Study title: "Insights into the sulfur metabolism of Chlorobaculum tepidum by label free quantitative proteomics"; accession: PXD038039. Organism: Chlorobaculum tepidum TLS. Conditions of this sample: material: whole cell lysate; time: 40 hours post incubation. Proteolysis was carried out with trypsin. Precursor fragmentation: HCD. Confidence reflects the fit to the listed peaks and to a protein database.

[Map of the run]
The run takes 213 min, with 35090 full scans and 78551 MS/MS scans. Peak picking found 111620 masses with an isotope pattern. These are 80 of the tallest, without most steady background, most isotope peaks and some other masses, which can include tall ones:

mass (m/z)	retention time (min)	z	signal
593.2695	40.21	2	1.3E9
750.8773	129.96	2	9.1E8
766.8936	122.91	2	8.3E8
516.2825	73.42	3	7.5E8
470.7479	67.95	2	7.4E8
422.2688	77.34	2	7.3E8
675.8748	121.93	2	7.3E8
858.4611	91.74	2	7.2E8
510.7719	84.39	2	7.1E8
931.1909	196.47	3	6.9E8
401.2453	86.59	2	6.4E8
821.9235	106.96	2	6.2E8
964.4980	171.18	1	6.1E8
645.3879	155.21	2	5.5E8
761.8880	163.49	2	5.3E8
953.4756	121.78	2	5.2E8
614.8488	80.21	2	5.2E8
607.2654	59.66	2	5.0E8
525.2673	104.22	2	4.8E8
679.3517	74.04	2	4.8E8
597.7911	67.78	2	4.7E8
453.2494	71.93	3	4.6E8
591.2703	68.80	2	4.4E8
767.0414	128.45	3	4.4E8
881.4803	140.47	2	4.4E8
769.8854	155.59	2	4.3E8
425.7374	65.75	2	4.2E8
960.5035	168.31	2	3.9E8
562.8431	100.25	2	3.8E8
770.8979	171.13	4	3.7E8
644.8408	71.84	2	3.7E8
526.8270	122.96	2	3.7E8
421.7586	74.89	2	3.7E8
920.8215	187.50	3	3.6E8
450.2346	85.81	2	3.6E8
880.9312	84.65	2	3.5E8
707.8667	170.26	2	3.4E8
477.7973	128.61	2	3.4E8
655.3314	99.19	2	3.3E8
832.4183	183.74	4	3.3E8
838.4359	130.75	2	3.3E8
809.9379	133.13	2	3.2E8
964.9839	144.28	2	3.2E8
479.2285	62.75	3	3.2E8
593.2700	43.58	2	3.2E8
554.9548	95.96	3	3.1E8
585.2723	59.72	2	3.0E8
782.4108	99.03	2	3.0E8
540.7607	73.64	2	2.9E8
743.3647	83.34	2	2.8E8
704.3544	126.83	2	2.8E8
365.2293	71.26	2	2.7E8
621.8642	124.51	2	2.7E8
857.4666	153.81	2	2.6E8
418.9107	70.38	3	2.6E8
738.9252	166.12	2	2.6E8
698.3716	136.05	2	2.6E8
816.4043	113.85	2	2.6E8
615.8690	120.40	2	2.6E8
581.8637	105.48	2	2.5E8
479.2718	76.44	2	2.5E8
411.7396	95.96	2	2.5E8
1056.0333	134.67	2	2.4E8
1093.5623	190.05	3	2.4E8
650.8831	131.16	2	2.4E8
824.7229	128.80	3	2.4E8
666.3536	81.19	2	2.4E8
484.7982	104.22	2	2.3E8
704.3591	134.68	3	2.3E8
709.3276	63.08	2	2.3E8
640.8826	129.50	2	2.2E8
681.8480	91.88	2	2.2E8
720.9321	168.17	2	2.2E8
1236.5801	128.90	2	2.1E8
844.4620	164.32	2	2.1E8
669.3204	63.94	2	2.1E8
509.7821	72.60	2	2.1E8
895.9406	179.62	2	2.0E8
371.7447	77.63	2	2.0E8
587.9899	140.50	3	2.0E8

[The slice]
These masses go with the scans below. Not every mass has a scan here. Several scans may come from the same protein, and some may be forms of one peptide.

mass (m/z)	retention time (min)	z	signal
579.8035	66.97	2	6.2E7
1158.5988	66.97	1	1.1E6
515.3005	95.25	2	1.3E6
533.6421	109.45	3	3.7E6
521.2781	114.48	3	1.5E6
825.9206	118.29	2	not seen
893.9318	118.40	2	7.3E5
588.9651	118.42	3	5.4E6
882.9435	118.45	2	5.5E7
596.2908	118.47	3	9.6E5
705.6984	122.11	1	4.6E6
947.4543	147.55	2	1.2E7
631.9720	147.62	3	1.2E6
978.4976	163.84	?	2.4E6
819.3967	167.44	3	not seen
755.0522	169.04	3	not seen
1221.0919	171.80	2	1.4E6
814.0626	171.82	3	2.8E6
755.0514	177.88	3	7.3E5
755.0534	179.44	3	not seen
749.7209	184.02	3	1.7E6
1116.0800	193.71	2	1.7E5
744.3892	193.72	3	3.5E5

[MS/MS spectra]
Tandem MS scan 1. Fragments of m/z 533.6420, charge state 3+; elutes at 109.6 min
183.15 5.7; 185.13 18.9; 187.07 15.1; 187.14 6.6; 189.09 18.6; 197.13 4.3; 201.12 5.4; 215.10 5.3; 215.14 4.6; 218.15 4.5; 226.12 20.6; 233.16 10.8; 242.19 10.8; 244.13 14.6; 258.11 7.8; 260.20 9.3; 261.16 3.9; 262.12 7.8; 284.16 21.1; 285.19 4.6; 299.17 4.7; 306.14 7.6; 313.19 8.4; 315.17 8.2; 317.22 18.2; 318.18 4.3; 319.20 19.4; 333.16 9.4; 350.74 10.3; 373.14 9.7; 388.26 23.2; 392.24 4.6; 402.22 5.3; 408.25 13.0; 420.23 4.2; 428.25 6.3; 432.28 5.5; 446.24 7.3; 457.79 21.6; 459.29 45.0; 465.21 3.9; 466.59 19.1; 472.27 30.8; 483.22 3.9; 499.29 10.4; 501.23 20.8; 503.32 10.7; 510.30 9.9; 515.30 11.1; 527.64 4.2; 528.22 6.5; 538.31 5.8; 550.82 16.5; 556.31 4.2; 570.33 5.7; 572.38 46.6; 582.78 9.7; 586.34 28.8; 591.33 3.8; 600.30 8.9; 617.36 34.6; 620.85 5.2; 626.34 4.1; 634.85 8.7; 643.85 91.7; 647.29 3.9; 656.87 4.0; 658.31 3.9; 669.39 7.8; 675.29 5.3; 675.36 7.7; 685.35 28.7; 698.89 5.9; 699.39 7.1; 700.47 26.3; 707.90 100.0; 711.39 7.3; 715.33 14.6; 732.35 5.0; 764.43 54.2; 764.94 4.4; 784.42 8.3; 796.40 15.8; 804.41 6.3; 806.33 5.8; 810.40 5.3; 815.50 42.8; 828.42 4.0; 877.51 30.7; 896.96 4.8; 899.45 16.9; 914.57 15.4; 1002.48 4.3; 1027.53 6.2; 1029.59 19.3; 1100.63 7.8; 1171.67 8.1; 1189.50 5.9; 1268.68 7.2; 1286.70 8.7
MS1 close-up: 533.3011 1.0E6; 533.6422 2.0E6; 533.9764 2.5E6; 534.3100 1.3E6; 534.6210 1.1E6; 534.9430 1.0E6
Ions assigned:
| m/z | ion |
|---|---|
| 260.20 | y2 |
| 317.22 | y3 |
| 388.26 | y4 |
| 459.29 | y5 |
| 572.38 | y6 |
| 700.47 | y7 |
| 350.74 | y7(2+) |
| 815.50 | y8 |
| 408.25 | y8(2+) |
| 914.57 | y9 |
| 457.79 | y9(2+) |
| 1029.59 | y10 |
| 515.30 | y10(2+) |
| 1100.63 | y11 |
| 550.82 | y11(2+) |
| 1171.67 | y12 |
| 586.34 | y12(2+) |
| 1286.70 | y13 |
| 643.85 | y13(2+) |
| 707.90 | y14(2+) |
| 472.27 | y14(3+) |
| 185.13 | b2 |
| 428.25 | b4 |
| 499.29 | b5 |
| 570.33 | b6 |
| 685.35 | b7 |
| 784.42 | b8 |
| 899.45 | b9 |
| 1027.53 | b10 |
| 242.19 | y2-H2O |
| 1268.68 | y13-H2O |
| 634.85 | y13-H2O(2+) |
| 698.89 | y14-H2O(2+) |
| 699.39 | y14-NH3(2+) |
| 527.64 | precursor-H2O(3+) |
| 187.07 | internal DA |
| 215.10 | internal DV |
| 244.13 | internal KD |
| 258.11 | internal DAA |
| 313.19 | internal LAAG |
| 315.17 | internal KDA |
| 373.14 | internal DAAD |
Possible sequences:
1. ALKDAADVDKLAAGLK - 99%

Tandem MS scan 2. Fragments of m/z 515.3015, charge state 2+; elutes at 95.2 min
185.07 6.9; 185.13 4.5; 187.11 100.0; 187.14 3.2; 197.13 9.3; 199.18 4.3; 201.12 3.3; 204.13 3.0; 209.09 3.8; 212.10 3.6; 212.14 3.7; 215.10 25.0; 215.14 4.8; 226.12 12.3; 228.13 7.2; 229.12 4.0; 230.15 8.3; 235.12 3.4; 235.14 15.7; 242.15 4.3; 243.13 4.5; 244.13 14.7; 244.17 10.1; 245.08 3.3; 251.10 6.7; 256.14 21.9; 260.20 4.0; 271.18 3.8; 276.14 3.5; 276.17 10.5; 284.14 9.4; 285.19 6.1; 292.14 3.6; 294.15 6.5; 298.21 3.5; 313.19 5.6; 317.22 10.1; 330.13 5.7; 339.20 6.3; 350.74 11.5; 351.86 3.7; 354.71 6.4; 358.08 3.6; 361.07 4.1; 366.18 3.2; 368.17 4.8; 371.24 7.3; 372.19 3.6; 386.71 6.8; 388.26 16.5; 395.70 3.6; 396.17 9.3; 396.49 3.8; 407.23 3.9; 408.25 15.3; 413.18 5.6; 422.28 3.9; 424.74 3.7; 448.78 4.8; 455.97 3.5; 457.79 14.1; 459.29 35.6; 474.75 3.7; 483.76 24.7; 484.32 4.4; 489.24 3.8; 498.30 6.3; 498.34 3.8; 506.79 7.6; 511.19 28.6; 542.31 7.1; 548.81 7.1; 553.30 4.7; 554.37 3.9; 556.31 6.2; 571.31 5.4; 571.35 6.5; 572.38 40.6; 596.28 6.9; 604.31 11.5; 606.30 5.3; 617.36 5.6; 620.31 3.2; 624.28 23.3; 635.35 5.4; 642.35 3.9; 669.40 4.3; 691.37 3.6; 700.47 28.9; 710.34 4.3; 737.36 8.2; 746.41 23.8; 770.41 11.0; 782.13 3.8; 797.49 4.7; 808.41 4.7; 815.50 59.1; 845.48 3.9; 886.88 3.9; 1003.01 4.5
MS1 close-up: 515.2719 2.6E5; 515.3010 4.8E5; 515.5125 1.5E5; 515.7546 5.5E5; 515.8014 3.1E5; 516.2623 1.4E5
Against scan 1, this peptide measures about 569.32 Da lighter. Recurring here: scan 1's y4, y5, y6, y7, y7(2+), y8, y8(2+) and y9(2+). Shifted by that mass: that scan's b8 to 215.10 (b2 here), b9 to 330.13 (b3 here).
Ions assigned:
| m/z | ion |
|---|---|
| 260.20 | y2 |
| 317.22 | y3 |
| 388.26 | y4 |
| 459.29 | y5 |
| 230.15 | y5(2+) |
| 572.38 | y6 |
| 700.47 | y7 |
| 350.74 | y7(2+) |
| 815.50 | y8 |
| 408.25 | y8(2+) |
| 457.79 | y9(2+) |
| 215.10 | b2 |
| 330.13 | b3 |
| 571.31 | b5 |
| 642.35 | b6 |
| 770.41 | b8 |
| 797.49 | y8-H2O |
| 448.78 | y9-H2O(2+) |
| 553.30 | b5-H2O |
| 187.11 | a2 |
| 506.79 | precursor-NH3(2+) |
| 185.13 | internal LA |
| 242.15 | internal AGL |
| 244.13 | internal DK |
| 313.19 | internal LAAG |
Possible sequences:
1. DVDKLAAGLK - 99%

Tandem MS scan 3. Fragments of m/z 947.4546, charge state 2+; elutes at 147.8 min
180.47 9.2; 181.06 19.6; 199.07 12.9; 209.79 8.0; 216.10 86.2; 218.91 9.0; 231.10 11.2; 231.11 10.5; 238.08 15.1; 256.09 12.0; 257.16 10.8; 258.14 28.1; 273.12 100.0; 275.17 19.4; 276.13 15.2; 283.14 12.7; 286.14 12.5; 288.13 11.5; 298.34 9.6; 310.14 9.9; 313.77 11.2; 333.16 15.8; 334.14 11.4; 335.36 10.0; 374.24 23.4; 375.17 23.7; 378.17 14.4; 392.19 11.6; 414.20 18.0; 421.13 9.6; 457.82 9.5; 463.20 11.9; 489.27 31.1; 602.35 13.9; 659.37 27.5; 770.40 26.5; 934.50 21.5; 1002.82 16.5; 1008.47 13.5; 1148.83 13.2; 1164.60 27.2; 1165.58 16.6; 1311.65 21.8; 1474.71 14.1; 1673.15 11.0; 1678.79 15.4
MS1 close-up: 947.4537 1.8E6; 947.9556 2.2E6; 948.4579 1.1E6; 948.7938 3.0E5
Ions assigned:
| m/z | ion |
|---|---|
| 275.17 | y2 |
| 374.24 | y3 |
| 489.27 | y4 |
| 602.35 | y5 |
| 659.37 | y6 |
| 934.50 | y8 |
| 1164.60 | y10 |
| 1311.65 | y11 |
| 1474.71 | y12 |
| 1678.79 | y14 |
| 216.10 | b2 |
| 273.12 | b3 |
| 257.16 | y2-H2O |
| 258.14 | y2-NH3 |
| 770.40 | y7-NH3 |
| 199.07 | b2-NH3 |
| 256.09 | b3-NH3 |
| 231.10 | internal TE |
| 276.13 | internal FQ |
| 286.14 | internal GLD |
| 333.16 | internal QGF |
| 378.17 | internal FTE |
| 414.20 | internal QGLD |
Possible sequences:
1. SQGFYFTEFQGLDVQK - 99%

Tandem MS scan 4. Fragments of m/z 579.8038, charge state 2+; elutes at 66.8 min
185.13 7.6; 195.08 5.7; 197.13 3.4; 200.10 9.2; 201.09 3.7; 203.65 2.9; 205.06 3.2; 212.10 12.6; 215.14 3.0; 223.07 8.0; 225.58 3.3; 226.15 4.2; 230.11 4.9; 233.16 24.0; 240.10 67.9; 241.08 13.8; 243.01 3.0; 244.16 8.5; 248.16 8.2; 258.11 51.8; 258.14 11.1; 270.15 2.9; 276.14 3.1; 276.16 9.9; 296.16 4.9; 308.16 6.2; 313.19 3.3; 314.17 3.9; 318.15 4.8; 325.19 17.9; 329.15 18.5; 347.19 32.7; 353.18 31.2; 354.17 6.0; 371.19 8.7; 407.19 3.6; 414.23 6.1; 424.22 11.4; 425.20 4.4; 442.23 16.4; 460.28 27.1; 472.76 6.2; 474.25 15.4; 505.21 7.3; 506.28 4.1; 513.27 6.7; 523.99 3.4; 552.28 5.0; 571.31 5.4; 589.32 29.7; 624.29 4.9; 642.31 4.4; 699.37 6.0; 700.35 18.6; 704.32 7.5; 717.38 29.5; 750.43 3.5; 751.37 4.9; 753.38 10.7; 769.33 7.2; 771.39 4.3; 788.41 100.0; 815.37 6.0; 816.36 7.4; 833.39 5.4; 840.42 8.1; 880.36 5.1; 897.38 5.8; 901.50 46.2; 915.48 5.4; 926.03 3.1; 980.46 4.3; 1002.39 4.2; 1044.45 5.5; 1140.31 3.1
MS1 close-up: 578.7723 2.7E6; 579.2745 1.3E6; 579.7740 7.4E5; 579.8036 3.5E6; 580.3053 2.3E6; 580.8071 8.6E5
Ions assigned:
| m/z | ion |
|---|---|
| 276.16 | y2 |
| 347.19 | y3 |
| 460.28 | y4 |
| 589.32 | y5 |
| 717.38 | y6 |
| 788.41 | y7 |
| 901.50 | y8 |
| 258.11 | b2 |
| 371.19 | b3 |
| 442.23 | b4 |
| 258.14 | y2-H2O |
| 571.31 | y5-H2O |
| 699.37 | y6-H2O |
| 700.35 | y6-NH3 |
| 771.39 | y7-NH3 |
| 506.28 | y9-H2O(2+) |
| 240.10 | b2-H2O |
| 241.08 | b2-NH3 |
| 353.18 | b3-H2O |
| 354.17 | b3-NH3 |
| 424.22 | b4-H2O |
| 425.20 | b4-NH3 |
| 552.28 | b5-H2O |
| 230.11 | a2 |
| 414.23 | a4 |
| 185.13 | internal IA |
| 200.10 | internal AQ |
| 201.09 | internal AE |
| 296.16 | internal EIA-H2O |
| 313.19 | internal QIA |
| 314.17 | internal EIA |
| 329.15 | internal AQE |
Possible sequences:
1. EQIAQEIAEK - 99%

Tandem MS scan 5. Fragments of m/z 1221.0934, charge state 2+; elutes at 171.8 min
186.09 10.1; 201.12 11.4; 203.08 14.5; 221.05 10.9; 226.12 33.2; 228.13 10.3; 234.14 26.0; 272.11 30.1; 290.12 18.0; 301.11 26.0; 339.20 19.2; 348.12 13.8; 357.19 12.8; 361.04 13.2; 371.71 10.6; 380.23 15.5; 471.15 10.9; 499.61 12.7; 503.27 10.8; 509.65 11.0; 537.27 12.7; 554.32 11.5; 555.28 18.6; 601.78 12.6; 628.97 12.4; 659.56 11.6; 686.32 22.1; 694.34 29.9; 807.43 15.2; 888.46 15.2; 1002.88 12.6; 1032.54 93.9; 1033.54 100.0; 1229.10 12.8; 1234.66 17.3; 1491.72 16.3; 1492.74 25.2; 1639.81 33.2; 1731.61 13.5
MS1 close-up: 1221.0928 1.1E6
Ions assigned:
| m/z | ion |
|---|---|
| 234.14 | y2 |
| 694.34 | y6 |
| 807.43 | y7 |
| 1032.54 | y9 |
| 1491.72 | y14 |
| 203.08 | b2 |
| 290.12 | b3 |
| 272.11 | b3-H2O |
| 301.11 | internal DGQ |
| 339.20 | internal LPQ |
| 348.12 | internal SEM |
| 555.28 | internal PQLSE |
| 686.32 | internal PQLSEM |
| 1033.54 | y9 iso1 |
Possible sequences:
1. MASIDGQVFGSDSLPQLSEMLSK at M+1 - 90%

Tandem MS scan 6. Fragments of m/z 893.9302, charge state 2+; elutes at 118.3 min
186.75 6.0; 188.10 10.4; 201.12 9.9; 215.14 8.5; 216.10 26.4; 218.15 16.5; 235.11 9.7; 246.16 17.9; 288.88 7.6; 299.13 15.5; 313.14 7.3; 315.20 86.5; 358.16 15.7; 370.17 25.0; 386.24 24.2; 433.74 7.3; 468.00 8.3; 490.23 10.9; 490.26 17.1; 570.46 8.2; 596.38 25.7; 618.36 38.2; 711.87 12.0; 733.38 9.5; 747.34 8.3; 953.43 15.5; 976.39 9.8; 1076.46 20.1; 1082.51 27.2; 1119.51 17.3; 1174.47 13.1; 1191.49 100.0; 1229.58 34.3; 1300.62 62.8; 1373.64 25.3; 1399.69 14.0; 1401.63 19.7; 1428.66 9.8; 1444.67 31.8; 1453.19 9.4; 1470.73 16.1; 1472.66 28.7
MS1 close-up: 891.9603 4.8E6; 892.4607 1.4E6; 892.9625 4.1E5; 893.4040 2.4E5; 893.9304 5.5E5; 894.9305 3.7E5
Ions assigned:
| m/z | ion |
|---|---|
| 218.15 | y2 |
| 315.20 | y3 |
| 386.24 | y4 |
| 596.38 | y6 |
| 733.38 | y7 |
| 1082.51 | y10 |
| 1229.58 | y11 |
| 1300.62 | y12 |
| 1399.69 | y13 |
| 1470.73 | y14 |
| 216.10 | b2 |
| 1191.49 | b11 |
| 1401.63 | b13 |
| 1472.66 | b14 |
| 201.12 | y2-NH3 |
| 299.13 | b3-H2O |
| 370.17 | b4-H2O |
| 1174.47 | b11-NH3 |
| 188.10 | a2 |
| 1373.64 | a13 |
| 1444.67 | a14 |
| 235.11 | internal AY |
Possible sequences:
1. NTTAVAFAYDDPIAPAK plus a sodium ion in place of a proton (+21.982 Da), site not determined - 90%

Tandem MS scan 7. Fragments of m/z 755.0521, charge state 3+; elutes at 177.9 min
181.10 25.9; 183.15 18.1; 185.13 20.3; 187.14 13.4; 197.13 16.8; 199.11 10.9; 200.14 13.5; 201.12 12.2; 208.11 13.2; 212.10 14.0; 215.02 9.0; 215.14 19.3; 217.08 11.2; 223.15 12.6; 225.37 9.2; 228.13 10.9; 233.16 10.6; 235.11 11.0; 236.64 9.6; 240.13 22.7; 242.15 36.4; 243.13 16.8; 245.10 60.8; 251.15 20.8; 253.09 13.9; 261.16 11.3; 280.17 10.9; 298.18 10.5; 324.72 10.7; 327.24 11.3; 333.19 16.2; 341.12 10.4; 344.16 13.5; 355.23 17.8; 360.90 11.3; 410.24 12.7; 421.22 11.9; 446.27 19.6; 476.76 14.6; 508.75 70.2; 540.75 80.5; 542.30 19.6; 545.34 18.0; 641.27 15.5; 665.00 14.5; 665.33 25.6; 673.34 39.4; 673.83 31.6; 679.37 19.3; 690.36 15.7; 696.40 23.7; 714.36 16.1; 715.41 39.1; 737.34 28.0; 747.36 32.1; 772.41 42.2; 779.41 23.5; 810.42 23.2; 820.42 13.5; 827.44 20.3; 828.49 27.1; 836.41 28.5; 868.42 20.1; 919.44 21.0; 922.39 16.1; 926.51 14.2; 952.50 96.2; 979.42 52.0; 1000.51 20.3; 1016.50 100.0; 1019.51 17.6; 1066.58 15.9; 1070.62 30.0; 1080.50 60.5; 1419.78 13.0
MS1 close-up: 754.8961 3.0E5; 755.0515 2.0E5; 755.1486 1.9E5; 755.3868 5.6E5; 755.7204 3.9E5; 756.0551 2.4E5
Ions assigned:
| m/z | ion |
|---|---|
| 421.22 | y3 |
| 737.34 | y6 |
| 836.41 | y7 |
| 1080.50 | y9 |
| 540.75 | y9(2+) |
| 185.13 | b2 |
| 242.15 | b3 |
| 355.23 | b4 |
| 696.40 | b7 |
| 827.44 | b8 |
| 926.51 | b9 |
| 542.30 | y5-CH4SO |
| 673.34 | y6-CH4SO |
| 772.41 | y7-CH4SO |
| 919.44 | y8-CH4SO |
| 1016.50 | y9-CH4SO |
| 508.75 | y9-CH4SO(2+) |
| 679.37 | b7-NH3 |
| 810.42 | b8-NH3 |
| 1066.58 | b11-H2O |
| 327.24 | a4 |
| 344.16 | internal VPM[Oxidation] |
Possible sequences:
1. LAGLLNNMVASVPM[Oxidation]VMNAVM[Oxidation]R - 90%
2. LAGLLNNMVASVPM[Oxidation]VM[Oxidation]NAVMR - 10%

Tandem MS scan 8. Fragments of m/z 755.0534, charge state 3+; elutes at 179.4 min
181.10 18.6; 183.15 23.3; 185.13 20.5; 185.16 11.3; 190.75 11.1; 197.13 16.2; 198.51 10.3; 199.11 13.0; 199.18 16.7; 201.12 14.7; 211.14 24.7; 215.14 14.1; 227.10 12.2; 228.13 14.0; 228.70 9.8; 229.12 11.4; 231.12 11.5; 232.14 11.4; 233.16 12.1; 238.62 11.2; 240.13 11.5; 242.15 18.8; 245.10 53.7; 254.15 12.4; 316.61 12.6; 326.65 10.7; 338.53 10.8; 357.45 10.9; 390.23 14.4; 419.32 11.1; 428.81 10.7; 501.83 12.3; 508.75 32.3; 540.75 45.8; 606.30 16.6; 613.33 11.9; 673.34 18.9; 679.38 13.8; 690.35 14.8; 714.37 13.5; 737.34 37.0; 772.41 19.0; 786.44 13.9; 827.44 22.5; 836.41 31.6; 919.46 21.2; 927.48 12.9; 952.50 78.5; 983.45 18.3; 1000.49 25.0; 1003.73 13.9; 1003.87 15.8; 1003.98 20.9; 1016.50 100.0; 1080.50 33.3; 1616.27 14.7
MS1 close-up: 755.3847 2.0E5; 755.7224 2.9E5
Same precursor as scan 7, but 2 min later. Recurring here: scan 7's b2, b3, b8, y6, y7, y9 and y9(2+).
Ions assigned:
| m/z | ion |
|---|---|
| 606.30 | y5 |
| 737.34 | y6 |
| 836.41 | y7 |
| 983.45 | y8 |
| 1080.50 | y9 |
| 540.75 | y9(2+) |
| 185.13 | b2 |
| 242.15 | b3 |
| 827.44 | b8 |
| 673.34 | y6-CH4SO |
| 772.41 | y7-CH4SO |
| 1016.50 | y9-CH4SO |
| 508.75 | y9-CH4SO(2+) |
| 679.38 | b7-NH3 |
Possible sequences:
1. LAGLLNNMVASVPM[Oxidation]VMNAVM[Oxidation]R - 90%

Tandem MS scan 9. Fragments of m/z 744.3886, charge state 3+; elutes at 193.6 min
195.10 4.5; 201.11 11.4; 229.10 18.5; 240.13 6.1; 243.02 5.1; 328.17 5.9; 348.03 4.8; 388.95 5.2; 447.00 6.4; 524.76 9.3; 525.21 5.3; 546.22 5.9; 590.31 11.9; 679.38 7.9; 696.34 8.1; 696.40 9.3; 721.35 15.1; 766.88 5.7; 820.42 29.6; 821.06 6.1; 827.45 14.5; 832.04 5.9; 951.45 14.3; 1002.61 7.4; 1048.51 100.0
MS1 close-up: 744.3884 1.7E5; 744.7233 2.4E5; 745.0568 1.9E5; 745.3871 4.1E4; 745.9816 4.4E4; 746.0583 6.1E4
Relative to scan 7, this peptide measures about 31.99 Da lighter. Shared peaks include that scan's b7 and b8. Shifted by that mass, divided by the ion's charge: that scan's y9 to 1048.51, y9(2+) to 524.76.
Ions assigned:
| m/z | ion |
|---|---|
| 590.31 | y5 |
| 721.35 | y6 |
| 820.42 | y7 |
| 951.45 | y8 |
| 1048.51 | y9 |
| 524.76 | y9(2+) |
| 696.40 | b7 |
| 827.45 | b8 |
| 679.38 | b7-NH3 |
| 201.11 | internal PM-CO |
| 229.10 | internal PM |
| 328.17 | internal VPM |
Possible sequences:
1. LAGLLNNMVASVPMVMNAVMR - 90%

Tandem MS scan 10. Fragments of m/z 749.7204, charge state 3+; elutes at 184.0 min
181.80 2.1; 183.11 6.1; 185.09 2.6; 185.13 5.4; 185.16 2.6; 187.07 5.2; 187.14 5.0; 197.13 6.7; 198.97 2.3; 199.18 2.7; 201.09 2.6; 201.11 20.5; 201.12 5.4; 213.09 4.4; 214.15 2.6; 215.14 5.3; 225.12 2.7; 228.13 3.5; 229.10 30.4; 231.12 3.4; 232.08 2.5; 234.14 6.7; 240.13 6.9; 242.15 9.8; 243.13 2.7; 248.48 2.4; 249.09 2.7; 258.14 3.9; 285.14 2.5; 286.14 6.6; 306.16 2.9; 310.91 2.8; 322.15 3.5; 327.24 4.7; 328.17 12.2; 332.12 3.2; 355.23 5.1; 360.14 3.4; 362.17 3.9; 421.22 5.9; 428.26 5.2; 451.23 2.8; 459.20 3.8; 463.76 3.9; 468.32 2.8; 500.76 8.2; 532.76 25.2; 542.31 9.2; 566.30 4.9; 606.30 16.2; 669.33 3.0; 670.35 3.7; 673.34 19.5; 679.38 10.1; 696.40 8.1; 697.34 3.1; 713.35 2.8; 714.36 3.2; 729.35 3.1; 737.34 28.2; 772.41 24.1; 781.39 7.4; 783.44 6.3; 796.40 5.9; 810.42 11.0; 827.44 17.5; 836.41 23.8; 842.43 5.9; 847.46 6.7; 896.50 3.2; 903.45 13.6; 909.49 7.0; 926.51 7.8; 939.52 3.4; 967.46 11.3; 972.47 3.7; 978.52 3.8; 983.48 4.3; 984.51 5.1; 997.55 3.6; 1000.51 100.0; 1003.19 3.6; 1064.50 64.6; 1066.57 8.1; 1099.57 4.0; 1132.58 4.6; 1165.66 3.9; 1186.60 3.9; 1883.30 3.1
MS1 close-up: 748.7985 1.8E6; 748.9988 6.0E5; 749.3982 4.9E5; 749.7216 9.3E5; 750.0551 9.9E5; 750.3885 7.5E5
Compared with scan 7, the neutral mass is about 16.00 Da lighter. The peaks in common include that scan's b3, b4, b7, b8, b9, y3, y6 and y7. Shifted by that mass, divided by the ion's charge: that scan's y9 to 1064.50, y9(2+) to 532.76.
Ions assigned:
| m/z | ion |
|---|---|
| 322.15 | y2 |
| 421.22 | y3 |
| 606.30 | y5 |
| 737.34 | y6 |
| 836.41 | y7 |
| 967.46 | y8 |
| 1064.50 | y9 |
| 532.76 | y9(2+) |
| 185.13 | b2 |
| 242.15 | b3 |
| 355.23 | b4 |
| 468.32 | b5 |
| 696.40 | b7 |
| 827.44 | b8 |
| 926.51 | b9 |
| 997.55 | b10 |
| 428.26 | y4-CH4SO |
| 542.31 | y5-CH4SO |
| 673.34 | y6-CH4SO |
| 772.41 | y7-CH4SO |
| 903.45 | y8-CH4SO |
| 1000.51 | y9-CH4SO |
| 500.76 | y9-CH4SO(2+) |
| 1186.60 | y11-CH4SO |
| 679.38 | b7-NH3 |
| 810.42 | b8-NH3 |
| 909.49 | b9-NH3 |
| 1066.57 | b11-H2O |
| 214.15 | a3 |
| 327.24 | a4 |
| 240.13 | internal VAS-H2O |
| 258.14 | internal VAS |
| 328.17 | internal VPM |
| 360.14 | internal NNM |
| 459.20 | internal NNMV |
Possible sequences:
1. LAGLLNNMVASVPMVMNAVM[Oxidation]R - 99%

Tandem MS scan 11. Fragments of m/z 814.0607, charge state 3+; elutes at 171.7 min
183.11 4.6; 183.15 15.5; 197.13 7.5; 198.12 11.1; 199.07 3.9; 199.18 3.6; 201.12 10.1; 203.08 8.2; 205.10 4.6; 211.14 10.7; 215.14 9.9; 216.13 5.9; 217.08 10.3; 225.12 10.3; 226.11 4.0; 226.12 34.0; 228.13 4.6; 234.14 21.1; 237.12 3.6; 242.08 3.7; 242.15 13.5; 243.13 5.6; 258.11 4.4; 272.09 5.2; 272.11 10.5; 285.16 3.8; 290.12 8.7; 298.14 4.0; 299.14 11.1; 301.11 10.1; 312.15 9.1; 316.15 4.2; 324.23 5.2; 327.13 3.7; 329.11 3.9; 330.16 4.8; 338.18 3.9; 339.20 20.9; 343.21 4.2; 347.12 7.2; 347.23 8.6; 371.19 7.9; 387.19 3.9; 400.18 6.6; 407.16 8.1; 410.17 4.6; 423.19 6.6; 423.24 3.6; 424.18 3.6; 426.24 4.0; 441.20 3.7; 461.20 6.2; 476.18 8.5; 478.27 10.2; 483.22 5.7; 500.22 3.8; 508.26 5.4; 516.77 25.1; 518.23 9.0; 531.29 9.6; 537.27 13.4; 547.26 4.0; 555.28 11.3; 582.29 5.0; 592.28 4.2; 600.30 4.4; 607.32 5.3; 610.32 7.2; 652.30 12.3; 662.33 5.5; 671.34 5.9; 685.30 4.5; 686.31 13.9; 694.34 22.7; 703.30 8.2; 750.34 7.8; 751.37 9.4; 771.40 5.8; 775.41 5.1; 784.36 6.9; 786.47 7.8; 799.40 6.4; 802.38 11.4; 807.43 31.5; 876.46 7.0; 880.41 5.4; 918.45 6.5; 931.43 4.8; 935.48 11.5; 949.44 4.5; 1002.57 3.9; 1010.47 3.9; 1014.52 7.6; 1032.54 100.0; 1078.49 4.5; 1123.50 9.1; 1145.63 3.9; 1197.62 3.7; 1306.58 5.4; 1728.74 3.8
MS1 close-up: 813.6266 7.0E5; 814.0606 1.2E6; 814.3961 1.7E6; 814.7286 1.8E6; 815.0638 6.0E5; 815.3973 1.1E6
Ions assigned:
| m/z | ion |
|---|---|
| 234.14 | y2 |
| 347.23 | y3 |
| 478.27 | y4 |
| 607.32 | y5 |
| 694.34 | y6 |
| 807.43 | y7 |
| 935.48 | y8 |
| 1032.54 | y9 |
| 516.77 | y9(2+) |
| 1145.63 | y10 |
| 203.08 | b2 |
| 290.12 | b3 |
| 518.23 | b5 |
| 703.30 | b7 |
| 802.38 | b8 |
| 949.44 | b9 |
| 216.13 | y2-H2O |
| 918.45 | y8-NH3 |
| 1014.52 | y9-H2O |
| 508.26 | y9-NH3(2+) |
| 272.11 | b3-H2O |
| 500.22 | b5-H2O |
| 685.30 | b7-H2O |
| 784.36 | b8-H2O |
| 931.43 | b9-H2O |
| 285.16 | internal GQV |
| 298.14 | internal SID-H2O |
| 301.11 | internal DGQ |
| 312.15 | internal LSE-H2O |
| 316.15 | internal SID |
| 330.16 | internal LSE |
| 339.20 | internal LPQ |
| 347.12 | internal GSDS |
| 387.19 | internal ASID |
| 400.18 | internal DGQV |
| 407.16 | internal FGSD |
| 426.24 | internal SLPQ |
| 461.20 | internal LSEM |
| 555.28 | internal PQLSE |
| 686.31 | internal PQLSEM |
Possible sequences:
1. MASIDGQVFGSDSLPQLSEMLSK - 99%
Likely interfering peptide: ISHLGYYDELDM[Oxidation]LTLMGGLER/3 at m/z 814.73, with b2 201.12, b3 338.18, y5 531.29, y6 662.33, y7 775.41, y8 876.46, b9 1078.49

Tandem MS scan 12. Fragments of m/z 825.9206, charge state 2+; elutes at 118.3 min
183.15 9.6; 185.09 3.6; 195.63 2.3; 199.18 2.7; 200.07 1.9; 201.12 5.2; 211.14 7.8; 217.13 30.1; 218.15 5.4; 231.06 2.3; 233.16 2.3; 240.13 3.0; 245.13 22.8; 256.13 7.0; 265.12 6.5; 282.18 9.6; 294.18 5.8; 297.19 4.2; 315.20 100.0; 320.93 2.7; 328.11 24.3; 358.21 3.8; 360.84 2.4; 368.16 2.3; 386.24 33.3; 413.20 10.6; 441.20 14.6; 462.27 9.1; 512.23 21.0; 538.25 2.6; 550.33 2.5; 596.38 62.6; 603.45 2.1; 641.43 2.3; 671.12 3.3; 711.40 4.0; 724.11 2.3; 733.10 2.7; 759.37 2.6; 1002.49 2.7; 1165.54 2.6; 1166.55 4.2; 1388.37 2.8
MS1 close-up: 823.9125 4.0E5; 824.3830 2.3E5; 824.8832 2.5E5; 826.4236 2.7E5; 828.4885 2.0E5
Against scan 6, the neutral mass is about 136.02 Da lighter. Shared peaks include scan 6's y2, y3, y4 and y6.
Ions assigned:
| m/z | ion |
|---|---|
| 218.15 | y2 |
| 315.20 | y3 |
| 386.24 | y4 |
| 596.38 | y6 |
| 711.40 | y7 |
| 201.12 | y2-NH3 |
| 297.19 | y3-H2O |
| 185.09 | b2-H2O |
| 256.13 | b3-H2O |
| 183.15 | internal PI-CO |
| 211.14 | internal PI |
| 231.06 | internal DD |
| 240.13 | internal APA |
| 282.18 | internal PIA |
| 328.11 | internal DDP |
| 441.20 | internal DDPI |
Possible sequences:
1. TTAVAFAYDDPIAPAK - 85%
2. something else - 15%

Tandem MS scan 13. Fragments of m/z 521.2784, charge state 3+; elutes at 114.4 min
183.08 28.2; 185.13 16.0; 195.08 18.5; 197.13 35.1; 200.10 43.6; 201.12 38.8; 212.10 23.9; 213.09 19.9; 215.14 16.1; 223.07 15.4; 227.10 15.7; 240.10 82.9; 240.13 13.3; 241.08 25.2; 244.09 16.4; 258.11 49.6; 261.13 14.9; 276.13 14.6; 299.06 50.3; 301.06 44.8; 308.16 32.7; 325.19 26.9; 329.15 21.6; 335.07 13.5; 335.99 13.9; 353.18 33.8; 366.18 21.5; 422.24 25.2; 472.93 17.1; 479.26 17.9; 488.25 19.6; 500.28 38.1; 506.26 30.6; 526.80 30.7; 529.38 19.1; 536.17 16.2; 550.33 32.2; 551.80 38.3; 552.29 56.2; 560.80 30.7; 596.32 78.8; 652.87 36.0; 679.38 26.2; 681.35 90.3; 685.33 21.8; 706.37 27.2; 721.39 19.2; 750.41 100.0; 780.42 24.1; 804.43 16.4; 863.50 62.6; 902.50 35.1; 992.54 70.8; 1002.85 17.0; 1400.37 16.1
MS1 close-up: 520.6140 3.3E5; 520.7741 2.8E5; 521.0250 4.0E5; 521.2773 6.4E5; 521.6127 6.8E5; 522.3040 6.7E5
Compared with scan 4, this peptide measures about 403.22 Da heavier. Shared peaks include scan 4's b2. Shifted by that mass: scan 4's y2 to 679.38 (y5 here), y3 to 750.41 (y6 here), y4 to 863.50 (y7 here), y5 to 992.54 (y8 here).
Ions assigned:
| m/z | ion |
|---|---|
| 422.24 | y3 |
| 550.33 | y4 |
| 679.38 | y5 |
| 750.41 | y6 |
| 863.50 | y7 |
| 992.54 | y8 |
| 560.80 | y9(2+) |
| 596.32 | y10(2+) |
| 652.87 | y11(2+) |
| 258.11 | b2 |
| 551.80 | y9-H2O(2+) |
| 552.29 | y9-NH3(2+) |
| 240.10 | b2-H2O |
| 241.08 | b2-NH3 |
| 353.18 | b3-H2O |
| 185.13 | internal IA |
| 200.10 | internal AQ |
| 276.13 | internal FQ |
| 329.15 | internal AQE |
Possible sequences:
1. EQIAQEIAEKFQK - 99%

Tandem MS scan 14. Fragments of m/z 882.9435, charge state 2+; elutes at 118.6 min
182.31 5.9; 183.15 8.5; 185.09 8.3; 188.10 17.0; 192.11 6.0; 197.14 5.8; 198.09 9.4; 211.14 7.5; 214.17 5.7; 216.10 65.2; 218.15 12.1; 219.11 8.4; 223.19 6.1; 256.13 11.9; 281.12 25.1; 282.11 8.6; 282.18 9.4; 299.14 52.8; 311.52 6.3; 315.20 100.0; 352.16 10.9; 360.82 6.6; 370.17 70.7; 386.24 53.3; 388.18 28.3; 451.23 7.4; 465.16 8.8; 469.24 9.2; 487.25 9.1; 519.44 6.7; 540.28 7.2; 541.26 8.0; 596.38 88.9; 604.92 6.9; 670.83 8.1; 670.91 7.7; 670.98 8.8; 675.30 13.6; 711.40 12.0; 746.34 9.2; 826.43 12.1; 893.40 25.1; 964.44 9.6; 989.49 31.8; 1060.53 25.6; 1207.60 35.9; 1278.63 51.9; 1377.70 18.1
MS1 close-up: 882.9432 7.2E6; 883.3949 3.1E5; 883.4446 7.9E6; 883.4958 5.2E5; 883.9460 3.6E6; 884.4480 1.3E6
Relative to scan 6, the neutral mass is about 21.97 Da lighter. Shared peaks include that scan's b2, y2, y3, y4 and y6. Shifted by that mass: scan 6's y7 to 711.40, y10 to 1060.53, y11 to 1207.60, y12 to 1278.63, y13 to 1377.70.
Ions assigned:
| m/z | ion |
|---|---|
| 218.15 | y2 |
| 315.20 | y3 |
| 386.24 | y4 |
| 596.38 | y6 |
| 711.40 | y7 |
| 826.43 | y8 |
| 989.49 | y9 |
| 1060.53 | y10 |
| 1207.60 | y11 |
| 1278.63 | y12 |
| 1377.70 | y13 |
| 216.10 | b2 |
| 388.18 | b4 |
| 487.25 | b5 |
| 198.09 | b2-H2O |
| 299.14 | b3-H2O |
| 370.17 | b4-H2O |
| 469.24 | b5-H2O |
| 540.28 | b6-H2O |
| 541.26 | b6-NH3 |
| 188.10 | a2 |
| 183.15 | internal PI-CO |
| 211.14 | internal PI |
| 219.11 | internal AF |
| 282.18 | internal PIA |
| 465.16 | internal AYDD |
Possible sequences:
1. NTTAVAFAYDDPIAPAK - 99%

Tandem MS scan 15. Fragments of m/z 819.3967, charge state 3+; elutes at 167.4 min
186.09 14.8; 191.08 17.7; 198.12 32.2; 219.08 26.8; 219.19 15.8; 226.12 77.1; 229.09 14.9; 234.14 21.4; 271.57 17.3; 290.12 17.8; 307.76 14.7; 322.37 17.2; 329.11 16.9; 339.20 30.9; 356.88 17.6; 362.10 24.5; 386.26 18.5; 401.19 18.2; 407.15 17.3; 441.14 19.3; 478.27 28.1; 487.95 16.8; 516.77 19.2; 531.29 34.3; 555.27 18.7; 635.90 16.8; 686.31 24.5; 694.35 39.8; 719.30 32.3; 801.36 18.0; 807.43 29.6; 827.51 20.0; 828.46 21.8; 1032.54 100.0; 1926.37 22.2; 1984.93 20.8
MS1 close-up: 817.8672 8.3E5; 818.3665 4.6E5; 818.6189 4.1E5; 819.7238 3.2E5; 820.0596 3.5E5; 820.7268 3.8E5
Against scan 11, this peptide measures about 16.01 Da heavier. The peaks in common include that scan's y2, y4, y6, y7, y9 and y9(2+). Moved by the same mass: that scan's b7 to 719.30.
Ions assigned:
| m/z | ion |
|---|---|
| 234.14 | y2 |
| 478.27 | y4 |
| 694.35 | y6 |
| 807.43 | y7 |
| 1032.54 | y9 |
| 516.77 | y9(2+) |
| 219.08 | b2 |
| 719.30 | b7 |
| 401.19 | b4-H2O |
| 801.36 | b8-NH3 |
| 191.08 | a2 |
| 339.20 | internal LPQ |
| 686.31 | internal PQLSEM |
Possible sequences:
1. M[Oxidation]ASIDGQVFGSDSLPQLSEMLSK - 90%

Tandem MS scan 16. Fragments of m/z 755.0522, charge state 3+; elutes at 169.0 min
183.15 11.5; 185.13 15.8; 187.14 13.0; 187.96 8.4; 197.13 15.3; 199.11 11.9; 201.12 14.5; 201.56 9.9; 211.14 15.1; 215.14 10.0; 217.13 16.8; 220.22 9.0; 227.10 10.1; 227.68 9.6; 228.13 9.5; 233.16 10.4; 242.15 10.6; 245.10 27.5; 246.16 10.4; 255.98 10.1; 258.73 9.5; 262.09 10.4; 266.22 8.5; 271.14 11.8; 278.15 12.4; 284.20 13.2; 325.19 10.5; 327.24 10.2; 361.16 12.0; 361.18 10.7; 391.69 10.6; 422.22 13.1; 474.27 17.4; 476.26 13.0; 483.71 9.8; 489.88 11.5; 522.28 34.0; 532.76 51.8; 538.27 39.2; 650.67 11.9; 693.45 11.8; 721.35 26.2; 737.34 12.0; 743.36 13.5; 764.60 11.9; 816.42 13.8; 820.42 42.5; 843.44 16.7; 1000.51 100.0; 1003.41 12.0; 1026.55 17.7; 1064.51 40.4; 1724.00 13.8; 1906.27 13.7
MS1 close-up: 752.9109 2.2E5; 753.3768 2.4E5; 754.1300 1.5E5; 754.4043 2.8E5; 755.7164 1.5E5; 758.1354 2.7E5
Compared with scan 10, the neutral mass is about 16.00 Da heavier. Recurring here: that scan's b2, b3, y9 and y9(2+). Moved by the same mass: scan 10's b8 to 843.44.
Ions assigned:
| m/z | ion |
|---|---|
| 476.26 | y4 |
| 721.35 | y6 |
| 820.42 | y7 |
| 1064.51 | y9 |
| 532.76 | y9(2+) |
| 185.13 | b2 |
| 242.15 | b3 |
| 843.44 | b8 |
| 1000.51 | y9-CH4SO |
| 284.20 | internal GLL |
| 361.16 | internal NM[Oxidation]V |
Possible sequences:
1. LAGLLNNM[Oxidation]VASVPM[Oxidation]VMNAVMR - 90%

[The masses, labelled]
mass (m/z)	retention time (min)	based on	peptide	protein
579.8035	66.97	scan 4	EQIAQEIAEK	rplJ
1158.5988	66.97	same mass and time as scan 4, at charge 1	EQIAQEIAEK	rplJ
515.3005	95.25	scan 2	DVDKLAAGLK	rplJ
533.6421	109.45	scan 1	ALKDAADVDKLAAGLK	rplJ
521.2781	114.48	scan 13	EQIAQEIAEKFQK	rplJ
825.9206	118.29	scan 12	TTAVAFAYDDPIAPAK	rplJ
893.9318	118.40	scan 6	NTTAVAFAYDDPIAPAK with a sodium ion in place of a proton (+21.982 Da); the site is not settled	rplJ
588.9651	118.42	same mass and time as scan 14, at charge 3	NTTAVAFAYDDPIAPAK	rplJ
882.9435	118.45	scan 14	NTTAVAFAYDDPIAPAK	rplJ
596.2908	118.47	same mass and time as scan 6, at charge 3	NTTAVAFAYDDPIAPAK plus a sodium ion in place of a proton (+21.982 Da), site not determined	rplJ
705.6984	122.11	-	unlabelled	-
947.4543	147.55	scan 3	SQGFYFTEFQGLDVQK	rplJ
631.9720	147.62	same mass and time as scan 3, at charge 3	SQGFYFTEFQGLDVQK	rplJ
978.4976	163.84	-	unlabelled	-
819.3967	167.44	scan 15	M[Oxidation]ASIDGQVFGSDSLPQLSEMLSK	rplJ
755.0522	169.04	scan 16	LAGLLNNM[Oxidation]VASVPM[Oxidation]VMNAVMR	rplJ
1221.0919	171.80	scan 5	MASIDGQVFGSDSLPQLSEMLSK at M+1	rplJ
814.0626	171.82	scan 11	MASIDGQVFGSDSLPQLSEMLSK	rplJ
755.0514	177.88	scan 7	LAGLLNNMVASVPM[Oxidation]VMNAVM[Oxidation]R (site uncertain)	rplJ
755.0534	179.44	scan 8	LAGLLNNMVASVPM[Oxidation]VMNAVM[Oxidation]R	rplJ
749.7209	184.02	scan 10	LAGLLNNMVASVPMVMNAVM[Oxidation]R	rplJ
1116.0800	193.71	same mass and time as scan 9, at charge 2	LAGLLNNMVASVPMVMNAVMR	rplJ
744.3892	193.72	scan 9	LAGLLNNMVASVPMVMNAVMR	rplJ

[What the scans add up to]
- Scans 1, 2, 3, 4, 5, 6, 7, 8, 9, 10, 11, 12, 13, 14, 15 and 16: 9 peptides of Large ribosomal subunit protein uL10 (rplJ, Q8KG17). These scans cover residues 8-36, 62-94, 110-132 and 139-159 of its 173 residues.